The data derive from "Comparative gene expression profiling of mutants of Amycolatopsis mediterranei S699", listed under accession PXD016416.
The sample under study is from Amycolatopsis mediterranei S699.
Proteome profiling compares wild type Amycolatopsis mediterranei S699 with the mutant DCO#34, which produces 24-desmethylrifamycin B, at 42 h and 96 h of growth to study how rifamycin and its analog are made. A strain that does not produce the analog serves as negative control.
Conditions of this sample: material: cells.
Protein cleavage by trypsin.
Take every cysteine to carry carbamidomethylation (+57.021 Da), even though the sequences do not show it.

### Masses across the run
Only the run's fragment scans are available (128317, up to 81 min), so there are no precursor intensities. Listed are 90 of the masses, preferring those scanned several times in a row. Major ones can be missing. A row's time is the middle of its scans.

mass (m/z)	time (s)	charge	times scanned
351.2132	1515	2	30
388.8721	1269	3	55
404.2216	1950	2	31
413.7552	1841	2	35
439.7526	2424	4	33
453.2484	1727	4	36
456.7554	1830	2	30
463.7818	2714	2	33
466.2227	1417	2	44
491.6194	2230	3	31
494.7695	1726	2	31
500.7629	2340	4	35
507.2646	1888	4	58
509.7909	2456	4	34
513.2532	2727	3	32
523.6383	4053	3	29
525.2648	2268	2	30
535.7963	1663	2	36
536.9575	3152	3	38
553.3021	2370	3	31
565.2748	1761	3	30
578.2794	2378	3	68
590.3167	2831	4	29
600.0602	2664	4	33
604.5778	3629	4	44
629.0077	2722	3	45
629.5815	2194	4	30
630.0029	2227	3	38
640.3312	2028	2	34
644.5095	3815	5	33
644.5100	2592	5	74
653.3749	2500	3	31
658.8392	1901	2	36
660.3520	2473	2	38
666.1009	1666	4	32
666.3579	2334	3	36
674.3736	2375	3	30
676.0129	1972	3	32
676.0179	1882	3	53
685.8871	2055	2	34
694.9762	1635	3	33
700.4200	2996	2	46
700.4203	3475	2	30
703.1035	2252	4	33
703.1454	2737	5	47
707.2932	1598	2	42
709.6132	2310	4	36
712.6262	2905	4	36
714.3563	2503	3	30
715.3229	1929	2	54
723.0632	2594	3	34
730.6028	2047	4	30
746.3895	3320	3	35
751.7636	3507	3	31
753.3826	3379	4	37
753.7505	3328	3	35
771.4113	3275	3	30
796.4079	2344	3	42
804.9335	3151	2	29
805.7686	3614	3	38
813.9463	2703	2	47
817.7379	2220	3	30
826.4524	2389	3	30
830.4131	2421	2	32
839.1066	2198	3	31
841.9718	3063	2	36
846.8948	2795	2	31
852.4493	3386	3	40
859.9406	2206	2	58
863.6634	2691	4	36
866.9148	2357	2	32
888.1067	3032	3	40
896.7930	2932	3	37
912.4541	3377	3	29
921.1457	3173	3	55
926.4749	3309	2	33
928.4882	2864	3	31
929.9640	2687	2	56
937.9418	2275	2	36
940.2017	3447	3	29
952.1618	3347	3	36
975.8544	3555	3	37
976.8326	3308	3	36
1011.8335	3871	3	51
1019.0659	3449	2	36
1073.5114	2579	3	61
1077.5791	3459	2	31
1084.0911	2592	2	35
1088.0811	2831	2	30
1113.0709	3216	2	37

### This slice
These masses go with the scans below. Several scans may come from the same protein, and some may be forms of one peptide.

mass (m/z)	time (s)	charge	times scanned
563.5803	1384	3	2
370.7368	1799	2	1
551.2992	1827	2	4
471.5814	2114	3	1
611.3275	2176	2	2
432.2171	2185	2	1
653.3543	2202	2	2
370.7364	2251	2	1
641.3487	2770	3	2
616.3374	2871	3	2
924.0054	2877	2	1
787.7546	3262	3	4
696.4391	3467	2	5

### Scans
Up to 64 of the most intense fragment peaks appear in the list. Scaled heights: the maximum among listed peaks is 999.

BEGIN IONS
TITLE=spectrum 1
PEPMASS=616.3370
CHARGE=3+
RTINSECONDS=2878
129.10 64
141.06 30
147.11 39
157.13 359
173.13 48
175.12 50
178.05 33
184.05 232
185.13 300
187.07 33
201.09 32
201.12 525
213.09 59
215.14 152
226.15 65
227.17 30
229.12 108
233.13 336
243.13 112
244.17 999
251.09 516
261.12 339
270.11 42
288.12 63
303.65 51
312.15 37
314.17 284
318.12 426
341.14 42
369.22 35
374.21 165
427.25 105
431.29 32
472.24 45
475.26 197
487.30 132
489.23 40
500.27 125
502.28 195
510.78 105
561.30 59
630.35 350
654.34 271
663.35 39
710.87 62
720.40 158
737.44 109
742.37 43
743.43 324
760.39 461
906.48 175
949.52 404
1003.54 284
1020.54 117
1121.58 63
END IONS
Explained peaks: 949.52 is y9, 157.13 is a2, 185.13 is b2, 314.17 is b3, 1003.54 is y10-NH3, 654.34 is y13++, 475.26 is y9++, 502.28 is y10-NH3++, 374.21 is y4, 487.30 is y5, 1020.54 is y10, 737.44 is y7, 427.25 is b4, 510.78 is y10++, 288.12 is int. GET, 710.87 is y14++, 561.30 is y11++, 175.12 is y1, 270.11 is int. GET-H2O, 369.22 is y7++
ID: ALEILGETAPDHLLAAGR - 99%
Source protein: Probable cell division protein WhiA (whiA, A0A9R0NVC2)

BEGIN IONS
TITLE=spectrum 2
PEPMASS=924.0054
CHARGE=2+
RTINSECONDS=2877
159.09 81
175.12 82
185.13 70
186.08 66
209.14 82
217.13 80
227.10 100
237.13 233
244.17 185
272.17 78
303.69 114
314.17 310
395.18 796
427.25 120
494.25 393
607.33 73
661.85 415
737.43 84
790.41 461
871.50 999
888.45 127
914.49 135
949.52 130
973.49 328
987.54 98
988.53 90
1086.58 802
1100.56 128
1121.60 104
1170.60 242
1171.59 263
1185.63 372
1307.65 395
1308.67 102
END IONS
The same neutral mass as scan 1, at another charge and at about the same time. Recurring here: that scan's b2, b3, b4, y1, y7 and y9.
Explained peaks: 1307.65 is y13, 314.17 is b3, 949.52 is y9, 427.25 is b4, 1121.60 is y11, 737.43 is y7, 175.12 is y1, 185.13 is b2
ID: ALEILGETAPDHLLAAGR - 90%
Source protein: Probable cell division protein WhiA (whiA, A0A9R0NVC2)

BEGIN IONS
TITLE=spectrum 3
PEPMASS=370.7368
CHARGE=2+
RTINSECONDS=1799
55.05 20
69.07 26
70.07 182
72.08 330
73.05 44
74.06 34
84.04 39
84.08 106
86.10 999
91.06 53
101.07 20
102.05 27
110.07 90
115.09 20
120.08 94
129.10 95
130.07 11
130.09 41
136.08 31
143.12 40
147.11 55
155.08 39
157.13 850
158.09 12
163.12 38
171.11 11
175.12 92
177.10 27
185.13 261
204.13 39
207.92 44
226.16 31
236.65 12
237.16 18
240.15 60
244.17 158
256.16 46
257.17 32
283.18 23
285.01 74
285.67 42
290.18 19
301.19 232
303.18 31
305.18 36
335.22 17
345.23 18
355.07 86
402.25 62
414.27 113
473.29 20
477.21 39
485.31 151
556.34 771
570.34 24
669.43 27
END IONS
Explained peaks: 86.10 is immonium L/I, 157.13 is a2, 556.34 is y6, 185.13 is b2, 301.19 is y3, 70.07 is immonium P, 244.17 is y2, 485.31 is y5, 414.27 is y4, 84.08 is immonium K-NH3, 129.10 is y1-H2O, 147.11 is y1, 256.16 is b3, 130.09 is y1-NH3, 143.12 is int. LG-CO, 155.08 is int. GP, 226.16 is y2-H2O, 669.43 is y7, 283.18 is y3-H2O, 335.22 is y7++, 171.11 is int. LG
ID: ALAALGPK - 99%
Source protein: Luciferase-like domain-containing protein (RAM_46725, A0A9R0P7U0)

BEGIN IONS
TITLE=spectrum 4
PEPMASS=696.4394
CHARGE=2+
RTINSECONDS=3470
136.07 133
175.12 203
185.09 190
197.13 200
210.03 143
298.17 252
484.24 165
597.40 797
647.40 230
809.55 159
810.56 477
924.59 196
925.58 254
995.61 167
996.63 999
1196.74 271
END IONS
Explained peaks: 597.40 is y5, 298.17 is int. PSL, 175.12 is y1, 197.13 is b2, 924.59 is y8, 995.61 is y9, 484.24 is int. PSLAD, 809.55 is y7
ID: VPSLADLVPIVLR - 90%
Source protein: Long-chain-fatty-acyl-CoA reductase (RAM_01085, A0A9R0NQE8)

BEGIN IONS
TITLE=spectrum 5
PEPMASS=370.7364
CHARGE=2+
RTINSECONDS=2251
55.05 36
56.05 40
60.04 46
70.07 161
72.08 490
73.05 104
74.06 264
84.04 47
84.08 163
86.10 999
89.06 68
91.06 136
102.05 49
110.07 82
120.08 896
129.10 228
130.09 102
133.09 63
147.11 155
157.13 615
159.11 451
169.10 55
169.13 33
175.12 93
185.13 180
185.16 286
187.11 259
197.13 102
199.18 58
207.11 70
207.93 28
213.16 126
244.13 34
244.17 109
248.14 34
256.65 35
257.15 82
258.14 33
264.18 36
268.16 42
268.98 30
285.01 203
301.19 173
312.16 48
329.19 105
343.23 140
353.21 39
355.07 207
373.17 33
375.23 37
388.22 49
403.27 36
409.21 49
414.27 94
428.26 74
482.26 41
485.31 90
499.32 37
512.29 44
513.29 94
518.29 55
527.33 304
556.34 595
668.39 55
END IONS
The same precursor as scan 3, but 8 min later. Recurring here: scan 3's b2, y1, y2, y3, y4, y5 and y6.
Explained peaks: 86.10 is immonium L/I, 157.13 is a2, 556.34 is y6, 129.10 is y1-H2O, 185.13 is b2, 301.19 is y3, 84.08 is immonium K-NH3, 70.07 is immonium P, 147.11 is y1, 244.17 is y2, 130.09 is y1-NH3, 414.27 is y4, 485.31 is y5, 268.16 is int. LGP
ID: ALAALGPK - 99%
Source protein: Luciferase-like domain-containing protein (RAM_46725, A0A9R0P7U0)

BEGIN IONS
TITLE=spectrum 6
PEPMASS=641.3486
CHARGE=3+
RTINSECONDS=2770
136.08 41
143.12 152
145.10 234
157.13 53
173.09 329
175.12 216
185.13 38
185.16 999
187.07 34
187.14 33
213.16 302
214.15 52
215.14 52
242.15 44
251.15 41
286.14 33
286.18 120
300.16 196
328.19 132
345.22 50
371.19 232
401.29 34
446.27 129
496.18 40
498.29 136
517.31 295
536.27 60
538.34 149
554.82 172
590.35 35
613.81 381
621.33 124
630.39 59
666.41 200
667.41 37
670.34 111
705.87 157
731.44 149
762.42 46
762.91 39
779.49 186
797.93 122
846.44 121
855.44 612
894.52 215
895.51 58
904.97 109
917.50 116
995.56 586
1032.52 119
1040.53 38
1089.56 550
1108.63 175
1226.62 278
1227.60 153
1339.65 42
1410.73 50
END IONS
Explained peaks: 185.16 is a2, 855.44 is y17++, 1089.56 is y11, 613.81 is y12++, 173.09 is int. AT, 213.16 is b2, 517.31 is y5, 1226.62 is y12, 145.10 is int. AT-CO, 371.19 is int. DALA, 175.12 is y1, 300.16 is int. DAL, 705.87 is y14++, 731.44 is y7, 328.19 is b3, 446.27 is y4, 797.93 is y16++, 846.44 is y17-H2O++, 286.18 is int. TIA, 1032.52 is y10, 917.50 is y9, 670.34 is y13++, 904.97 is y18++, 536.27 is y11-H2O++, 630.39 is y6, 157.13 is int. AL-CO, 215.14 is int. TI, 345.22 is y3, 1410.73 is y14, 762.42 is y15++, 251.15 is int. LH, 185.13 is int. AL, 187.07 is int. DA, 187.14 is int. TI-CO, 286.14 is int. VDA
ID: LVDALALHGDADTIATGLR - 99%
Source protein: Luciferase-like domain-containing protein (RAM_46725, A0A9R0P7U0)

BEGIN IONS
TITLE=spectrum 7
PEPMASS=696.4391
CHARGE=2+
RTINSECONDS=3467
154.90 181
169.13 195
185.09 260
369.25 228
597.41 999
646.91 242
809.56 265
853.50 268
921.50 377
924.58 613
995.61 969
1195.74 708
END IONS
The same precursor as scan 4 and at about the same time. Recurring here: scan 4's y5, y7, y8 and y9.
Explained peaks: 597.41 is y5, 995.61 is y9, 1195.74 is y11, 924.58 is y8, 809.56 is y7, 185.09 is int. PS, 646.91 is y12++, 169.13 is a2
ID: VPSLADLVPIVLR - 90%
Source protein: Long-chain-fatty-acyl-CoA reductase (RAM_01085, A0A9R0NQE8)

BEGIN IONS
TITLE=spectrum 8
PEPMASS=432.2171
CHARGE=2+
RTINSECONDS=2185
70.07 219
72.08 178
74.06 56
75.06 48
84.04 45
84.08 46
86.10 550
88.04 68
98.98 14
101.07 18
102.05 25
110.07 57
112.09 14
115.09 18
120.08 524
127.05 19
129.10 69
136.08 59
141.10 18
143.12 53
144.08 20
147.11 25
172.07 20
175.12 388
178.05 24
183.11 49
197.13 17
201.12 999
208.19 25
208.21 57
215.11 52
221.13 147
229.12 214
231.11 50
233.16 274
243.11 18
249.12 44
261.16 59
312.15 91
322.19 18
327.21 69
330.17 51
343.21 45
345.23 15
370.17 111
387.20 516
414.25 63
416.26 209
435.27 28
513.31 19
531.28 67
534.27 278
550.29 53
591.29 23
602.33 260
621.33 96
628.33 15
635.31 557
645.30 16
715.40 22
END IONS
Explained peaks: 201.12 is a2, 635.31 is y5, 86.10 is immonium L/I, 120.08 is immonium F, 387.20 is y3, 175.12 is y1, 534.27 is y4, 70.07 is immonium P, 229.12 is b2, 221.13 is int. TF-CO, 370.17 is y3-NH3, 312.15 is b3-H2O, 88.04 is a1, 74.06 is immonium T, 330.17 is b3, 231.11 is int. TF-H2O, 249.12 is int. TF, 112.09 is immonium R-NH3
ID: DLTFPDR - 85%
Source protein: Long-chain-fatty-acyl-CoA reductase (RAM_01085, A0A9R0NQE8)
Another precursor seems to contribute: FLADAGLR (2+, m/z 431.74): 261.16 is b2, 345.23 is y3, 416.26 is y4, 531.28 is y5, 602.33 is y6, 715.40 is y7

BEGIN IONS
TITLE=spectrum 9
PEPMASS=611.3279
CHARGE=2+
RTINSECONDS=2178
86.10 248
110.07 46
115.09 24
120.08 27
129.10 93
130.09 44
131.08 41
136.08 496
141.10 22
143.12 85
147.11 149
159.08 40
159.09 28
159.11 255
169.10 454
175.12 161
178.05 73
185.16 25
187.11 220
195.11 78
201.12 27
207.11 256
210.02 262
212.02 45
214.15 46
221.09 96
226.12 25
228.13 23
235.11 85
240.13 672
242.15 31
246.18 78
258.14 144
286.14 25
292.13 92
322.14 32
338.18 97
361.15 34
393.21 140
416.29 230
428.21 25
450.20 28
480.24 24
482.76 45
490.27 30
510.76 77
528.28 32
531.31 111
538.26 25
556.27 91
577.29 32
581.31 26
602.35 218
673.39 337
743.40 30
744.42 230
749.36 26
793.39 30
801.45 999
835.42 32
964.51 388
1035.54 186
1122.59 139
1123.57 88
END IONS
Explained peaks: 801.45 is y9, 240.13 is b3-H2O, 136.08 is immonium Y, 169.10 is b2-H2O, 964.51 is y10, 673.39 is y7, 207.11 is int. AY-CO, 159.11 is a2, 86.10 is immonium L/I, 416.29 is y4, 744.42 is y8, 187.11 is b2, 602.35 is y6, 1035.54 is y11, 147.11 is y1, 258.14 is b3, 1122.59 is y12, 531.31 is y5, 221.09 is int. YG, 129.10 is y1-H2O, 292.13 is int. AYG, 235.11 is int. AY, 246.18 is y2, 482.76 is y10++, 130.09 is y1-NH3, 131.08 is int. SA-CO, 159.08 is int. SA, 322.14 is int. SAY, 286.14 is int. DGL
ID: VSAYGAAADGLVK - 99%
Source protein: Long-chain-fatty-acyl-CoA reductase (RAM_01085, A0A9R0NQE8)

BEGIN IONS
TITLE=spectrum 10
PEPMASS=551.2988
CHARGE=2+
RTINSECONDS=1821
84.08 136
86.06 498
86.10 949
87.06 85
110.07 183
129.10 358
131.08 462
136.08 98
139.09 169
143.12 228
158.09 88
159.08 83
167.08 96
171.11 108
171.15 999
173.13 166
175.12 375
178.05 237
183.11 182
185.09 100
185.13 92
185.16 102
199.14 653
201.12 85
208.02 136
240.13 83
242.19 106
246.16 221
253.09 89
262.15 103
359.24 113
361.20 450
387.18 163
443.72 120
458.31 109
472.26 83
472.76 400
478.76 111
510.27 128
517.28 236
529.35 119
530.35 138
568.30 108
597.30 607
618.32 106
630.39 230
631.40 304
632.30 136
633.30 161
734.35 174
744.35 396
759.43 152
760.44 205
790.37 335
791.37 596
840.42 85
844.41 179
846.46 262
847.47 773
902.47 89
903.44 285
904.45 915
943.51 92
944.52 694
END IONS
Explained peaks: 171.15 is a2, 86.10 is immonium L/I, 199.14 is b2, 175.12 is y1, 790.37 is y8, 903.44 is y9, 517.28 is y5, 246.16 is y2, 387.18 is int. LGTD, 632.30 is y6, 443.72 is y9-NH3++, 158.09 is y1-NH3
ID: VVLGTDAAEAR - 99%
Source protein: Luciferase-like domain-containing protein (RAM_46725, A0A9R0P7U0)

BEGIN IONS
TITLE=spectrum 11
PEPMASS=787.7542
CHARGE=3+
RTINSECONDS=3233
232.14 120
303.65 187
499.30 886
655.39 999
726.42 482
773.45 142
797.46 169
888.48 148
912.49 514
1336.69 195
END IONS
Explained peaks: 655.39 is y7, 499.30 is y5, 912.49 is y10, 726.42 is y8, 1336.69 is b12, 797.46 is y9, 888.48 is b8, 773.45 is b7, 232.14 is y2
ID: KPYTALVDYLDGLDAAGVPVAGR - 90%
Source protein: Luciferase-like domain-containing protein (RAM_46725, A0A9R0P7U0)

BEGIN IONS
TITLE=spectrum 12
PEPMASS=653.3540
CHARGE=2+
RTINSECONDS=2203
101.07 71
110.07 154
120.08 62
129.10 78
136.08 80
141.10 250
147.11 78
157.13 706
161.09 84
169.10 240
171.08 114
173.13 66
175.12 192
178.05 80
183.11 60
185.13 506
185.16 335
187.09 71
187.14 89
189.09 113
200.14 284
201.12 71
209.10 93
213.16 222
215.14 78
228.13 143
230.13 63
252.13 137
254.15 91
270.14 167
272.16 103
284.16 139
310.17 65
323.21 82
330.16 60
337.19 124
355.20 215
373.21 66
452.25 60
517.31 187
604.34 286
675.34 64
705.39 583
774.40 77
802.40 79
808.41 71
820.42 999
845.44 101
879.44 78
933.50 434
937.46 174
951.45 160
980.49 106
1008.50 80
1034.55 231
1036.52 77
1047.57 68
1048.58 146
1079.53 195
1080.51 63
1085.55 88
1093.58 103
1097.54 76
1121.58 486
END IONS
Explained peaks: 820.42 is y8, 157.13 is a2, 705.39 is y7, 185.13 is b2, 1121.58 is y11, 933.50 is y9, 604.34 is y6, 1034.55 is y10, 355.20 is b4-H2O, 175.12 is y1, 517.31 is y5, 171.08 is int. ST-H2O, 189.09 is int. ST, 272.16 is b3, 254.15 is b3-H2O, 187.14 is int. TL-CO, 161.09 is int. ST-CO, 215.14 is int. TL, 201.12 is int. LS, 173.13 is int. LS-CO, 373.21 is b4, 183.11 is int. LS-H2O, 330.16 is int. TLD
ID: ALSTLDTSGTALR - 99%
Source protein: Long-chain-fatty-acyl-CoA reductase (RAM_01085, A0A9R0NQE8)

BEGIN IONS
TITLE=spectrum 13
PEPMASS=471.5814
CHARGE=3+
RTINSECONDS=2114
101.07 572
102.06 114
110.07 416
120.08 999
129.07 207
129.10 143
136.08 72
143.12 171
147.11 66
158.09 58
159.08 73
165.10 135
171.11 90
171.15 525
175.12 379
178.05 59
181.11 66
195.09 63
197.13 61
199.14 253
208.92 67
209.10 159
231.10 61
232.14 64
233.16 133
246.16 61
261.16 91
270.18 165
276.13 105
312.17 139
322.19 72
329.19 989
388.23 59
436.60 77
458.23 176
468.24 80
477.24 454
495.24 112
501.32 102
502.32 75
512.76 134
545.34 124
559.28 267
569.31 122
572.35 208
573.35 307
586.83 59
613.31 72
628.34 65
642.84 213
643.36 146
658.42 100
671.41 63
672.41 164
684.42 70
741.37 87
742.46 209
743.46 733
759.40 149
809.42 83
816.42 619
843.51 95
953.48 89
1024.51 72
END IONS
Explained peaks: 120.08 is immonium F, 329.19 is y3, 816.42 is y8, 101.07 is a2, 477.24 is y9++, 110.07 is immonium H, 175.12 is y1, 559.28 is y5, 642.84 is y12++, 129.07 is b2, 458.23 is y4, 209.10 is int. AH, 759.40 is y7, 312.17 is y3-NH3, 165.10 is y3++, 512.76 is y10++, 233.16 is int. FL-CO, 569.31 is y11++, 102.06 is immonium E, 276.13 is b3, 261.16 is int. FL, 953.48 is y9, 741.37 is b8, 468.24 is y9-H2O++, 1024.51 is y10, 322.19 is int. LAH, 181.11 is int. AH-CO, 232.14 is y2, 195.09 is int. HG, 231.10 is int. TE, 158.09 is y1-NH3
ID: GAFLAHGSLTEPGR - 99%
Source protein: Probable cell division protein WhiA (whiA, A0A9R0NVC2)

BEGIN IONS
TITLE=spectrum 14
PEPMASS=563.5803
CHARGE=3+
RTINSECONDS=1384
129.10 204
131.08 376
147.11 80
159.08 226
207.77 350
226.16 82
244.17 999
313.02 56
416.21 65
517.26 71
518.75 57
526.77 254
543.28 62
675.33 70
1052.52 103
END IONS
Explained peaks: no ion series assigned
ID: unidentified

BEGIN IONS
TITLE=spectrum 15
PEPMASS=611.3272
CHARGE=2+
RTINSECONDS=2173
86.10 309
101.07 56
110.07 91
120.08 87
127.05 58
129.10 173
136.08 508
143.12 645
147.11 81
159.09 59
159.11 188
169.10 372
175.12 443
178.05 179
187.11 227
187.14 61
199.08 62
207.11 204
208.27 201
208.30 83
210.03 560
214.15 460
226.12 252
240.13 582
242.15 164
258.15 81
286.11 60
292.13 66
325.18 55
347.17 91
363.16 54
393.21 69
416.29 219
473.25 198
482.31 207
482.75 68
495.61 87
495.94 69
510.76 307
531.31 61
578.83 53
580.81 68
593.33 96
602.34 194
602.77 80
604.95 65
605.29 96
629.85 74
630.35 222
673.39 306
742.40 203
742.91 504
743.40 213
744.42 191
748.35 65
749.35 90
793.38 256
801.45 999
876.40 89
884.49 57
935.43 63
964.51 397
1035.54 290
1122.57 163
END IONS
The same precursor as scan 9 and at about the same time. The peaks in common include scan 9's y6, y7, y8, y9, y10, y10++, y11 and y12.
Explained peaks: 801.45 is y9, 240.13 is b3-H2O, 136.08 is immonium Y, 964.51 is y10, 169.10 is b2-H2O, 86.10 is immonium L/I, 673.39 is y7, 1035.54 is y11, 187.11 is b2, 416.29 is y4, 602.34 is y6, 744.42 is y8, 159.11 is a2, 129.10 is y1-H2O, 1122.57 is y12, 147.11 is y1, 258.15 is b3, 482.75 is y10++, 292.13 is int. AYG, 531.31 is y5, 363.16 is int. AYGA
ID: VSAYGAAADGLVK - 99%
Source protein: Long-chain-fatty-acyl-CoA reductase (RAM_01085, A0A9R0NQE8)

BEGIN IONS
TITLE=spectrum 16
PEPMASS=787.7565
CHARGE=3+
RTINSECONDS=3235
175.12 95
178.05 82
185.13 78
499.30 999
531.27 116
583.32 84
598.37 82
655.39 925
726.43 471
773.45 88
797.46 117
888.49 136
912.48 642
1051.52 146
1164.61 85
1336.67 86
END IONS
The same precursor as scan 11 and at about the same time. Shared peaks include scan 11's b7, b8, b12, y5, y7, y8, y9 and y10.
Explained peaks: 499.30 is y5, 655.39 is y7, 912.48 is y10, 726.43 is y8, 888.49 is b8, 797.46 is y9, 175.12 is y1, 773.45 is b7, 1336.67 is b12, 1164.61 is b10, 598.37 is y6, 185.13 is int. AL
ID: KPYTALVDYLDGLDAAGVPVAGR - 99%
Source protein: Luciferase-like domain-containing protein (RAM_46725, A0A9R0P7U0)

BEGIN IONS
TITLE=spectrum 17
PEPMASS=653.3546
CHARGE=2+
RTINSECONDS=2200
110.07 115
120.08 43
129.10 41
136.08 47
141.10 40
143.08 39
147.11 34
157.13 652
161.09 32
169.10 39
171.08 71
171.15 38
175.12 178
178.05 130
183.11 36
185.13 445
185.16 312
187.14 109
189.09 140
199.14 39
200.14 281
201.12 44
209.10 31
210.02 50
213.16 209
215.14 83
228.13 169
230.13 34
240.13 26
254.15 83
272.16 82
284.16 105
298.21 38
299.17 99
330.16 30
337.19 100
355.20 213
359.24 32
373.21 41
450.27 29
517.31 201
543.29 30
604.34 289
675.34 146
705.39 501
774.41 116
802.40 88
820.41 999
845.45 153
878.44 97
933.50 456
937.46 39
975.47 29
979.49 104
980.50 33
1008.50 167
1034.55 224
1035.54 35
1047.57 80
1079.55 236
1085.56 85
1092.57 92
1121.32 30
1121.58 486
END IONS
The same precursor as scan 12 and at about the same time. Recurring here: that scan's y1, y5, y6, y7, y8, y9, y10 and y11.
Explained peaks: 820.41 is y8, 157.13 is a2, 705.39 is y7, 1121.58 is y11, 933.50 is y9, 185.13 is b2, 604.34 is y6, 1034.55 is y10, 355.20 is b4-H2O, 517.31 is y5, 175.12 is y1, 189.09 is int. ST, 187.14 is int. TL-CO, 802.40 is y8-H2O, 215.14 is int. TL, 254.15 is b3-H2O, 272.16 is b3, 171.08 is int. ST-H2O, 201.12 is int. LS, 373.21 is b4, 183.11 is int. LS-H2O, 359.24 is y3, 161.09 is int. ST-CO, 330.16 is int. TLD
ID: ALSTLDTSGTALR - 99%
Source protein: Long-chain-fatty-acyl-CoA reductase (RAM_01085, A0A9R0NQE8)

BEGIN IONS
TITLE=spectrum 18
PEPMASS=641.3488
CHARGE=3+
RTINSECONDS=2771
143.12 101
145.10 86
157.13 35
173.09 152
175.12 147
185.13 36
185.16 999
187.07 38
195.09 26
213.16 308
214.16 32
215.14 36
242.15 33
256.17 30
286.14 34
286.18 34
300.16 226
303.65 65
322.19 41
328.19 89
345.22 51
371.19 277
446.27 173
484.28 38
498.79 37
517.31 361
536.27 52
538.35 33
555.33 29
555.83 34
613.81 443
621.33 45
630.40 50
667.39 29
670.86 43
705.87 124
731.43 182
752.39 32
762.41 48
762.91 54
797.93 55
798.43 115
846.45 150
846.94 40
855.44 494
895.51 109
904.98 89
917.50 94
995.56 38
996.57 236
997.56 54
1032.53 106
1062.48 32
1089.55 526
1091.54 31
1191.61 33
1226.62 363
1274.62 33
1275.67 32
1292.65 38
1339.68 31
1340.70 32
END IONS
The same precursor as scan 6 and at about the same time. The peaks in common include scan 6's y11, y12, y12++, y14++, y15++, y16++, y17++ and y18++.
Explained peaks: 185.16 is a2, 1089.55 is y11, 855.44 is y17++, 613.81 is y12++, 1226.62 is y12, 517.31 is y5, 213.16 is b2, 371.19 is int. DALA, 300.16 is int. DAL, 731.43 is y7, 446.27 is y4, 173.09 is int. AT, 846.45 is y17-H2O++, 175.12 is y1, 705.87 is y14++, 1032.53 is y10, 917.50 is y9, 328.19 is b3, 904.98 is y18++, 145.10 is int. AT-CO, 797.93 is y16++, 762.91 is y15++ M+1, 536.27 is y11-H2O++, 345.22 is y3, 630.40 is y6, 762.41 is y15++, 322.19 is int. ALH, 846.94 is y17-NH3++, 187.07 is int. DA, 1292.65 is b13, 185.13 is int. AL, 215.14 is int. TI, 157.13 is int. AL-CO, 286.14 is int. VDA, 286.18 is int. TIA, 1274.62 is b13-H2O, 1191.61 is b12, 1339.68 is y13, 256.17 is int. ALA, 195.09 is int. HG
ID: LVDALALHGDADTIATGLR - 99%
Source protein: Luciferase-like domain-containing protein (RAM_46725, A0A9R0P7U0)

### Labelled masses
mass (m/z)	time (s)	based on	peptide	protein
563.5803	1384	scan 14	unknown	-
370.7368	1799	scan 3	ALAALGPK	Luciferase-like domain-containing protein (A0A9R0P7U0)
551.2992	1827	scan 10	VVLGTDAAEAR	Luciferase-like domain-containing protein (A0A9R0P7U0)
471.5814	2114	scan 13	GAFLAHGSLTEPGR	whiA
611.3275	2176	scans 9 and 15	VSAYGAAADGLVK	Long-chain-fatty-acyl-CoA reductase (A0A9R0NQE8)
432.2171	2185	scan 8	DLTFPDR	Long-chain-fatty-acyl-CoA reductase (A0A9R0NQE8)
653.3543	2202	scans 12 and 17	ALSTLDTSGTALR	Long-chain-fatty-acyl-CoA reductase (A0A9R0NQE8)
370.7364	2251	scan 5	ALAALGPK	Luciferase-like domain-containing protein (A0A9R0P7U0)
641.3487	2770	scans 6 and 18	LVDALALHGDADTIATGLR	Luciferase-like domain-containing protein (A0A9R0P7U0)
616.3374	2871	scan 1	ALEILGETAPDHLLAAGR	whiA
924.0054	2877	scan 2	ALEILGETAPDHLLAAGR	whiA
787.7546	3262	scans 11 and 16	KPYTALVDYLDGLDAAGVPVAGR	Luciferase-like domain-containing protein (A0A9R0P7U0)
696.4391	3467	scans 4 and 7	VPSLADLVPIVLR	Long-chain-fatty-acyl-CoA reductase (A0A9R0NQE8)

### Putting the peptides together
- Scans 1, 2 and 13: 2 peptides of Probable cell division protein WhiA (whiA, A0A9R0NVC2). These scans cover residues 133-146 and 250-267 of its 330 residues.
- Scans 3, 5, 6, 10, 11, 16 and 18: 4 peptides of Luciferase-like domain-containing protein (RAM_46725, A0A9R0P7U0). These scans cover residues 105-135, 176-186 and 224-242 of its 273 residues.
- Scans 4, 7, 8, 9, 12, 15 and 17: 4 peptides of Long-chain-fatty-acyl-CoA reductase (RAM_01085, A0A9R0NQE8). These scans cover residues 77-89, 204-210, 295-307 and 342-354 of its 414 residues.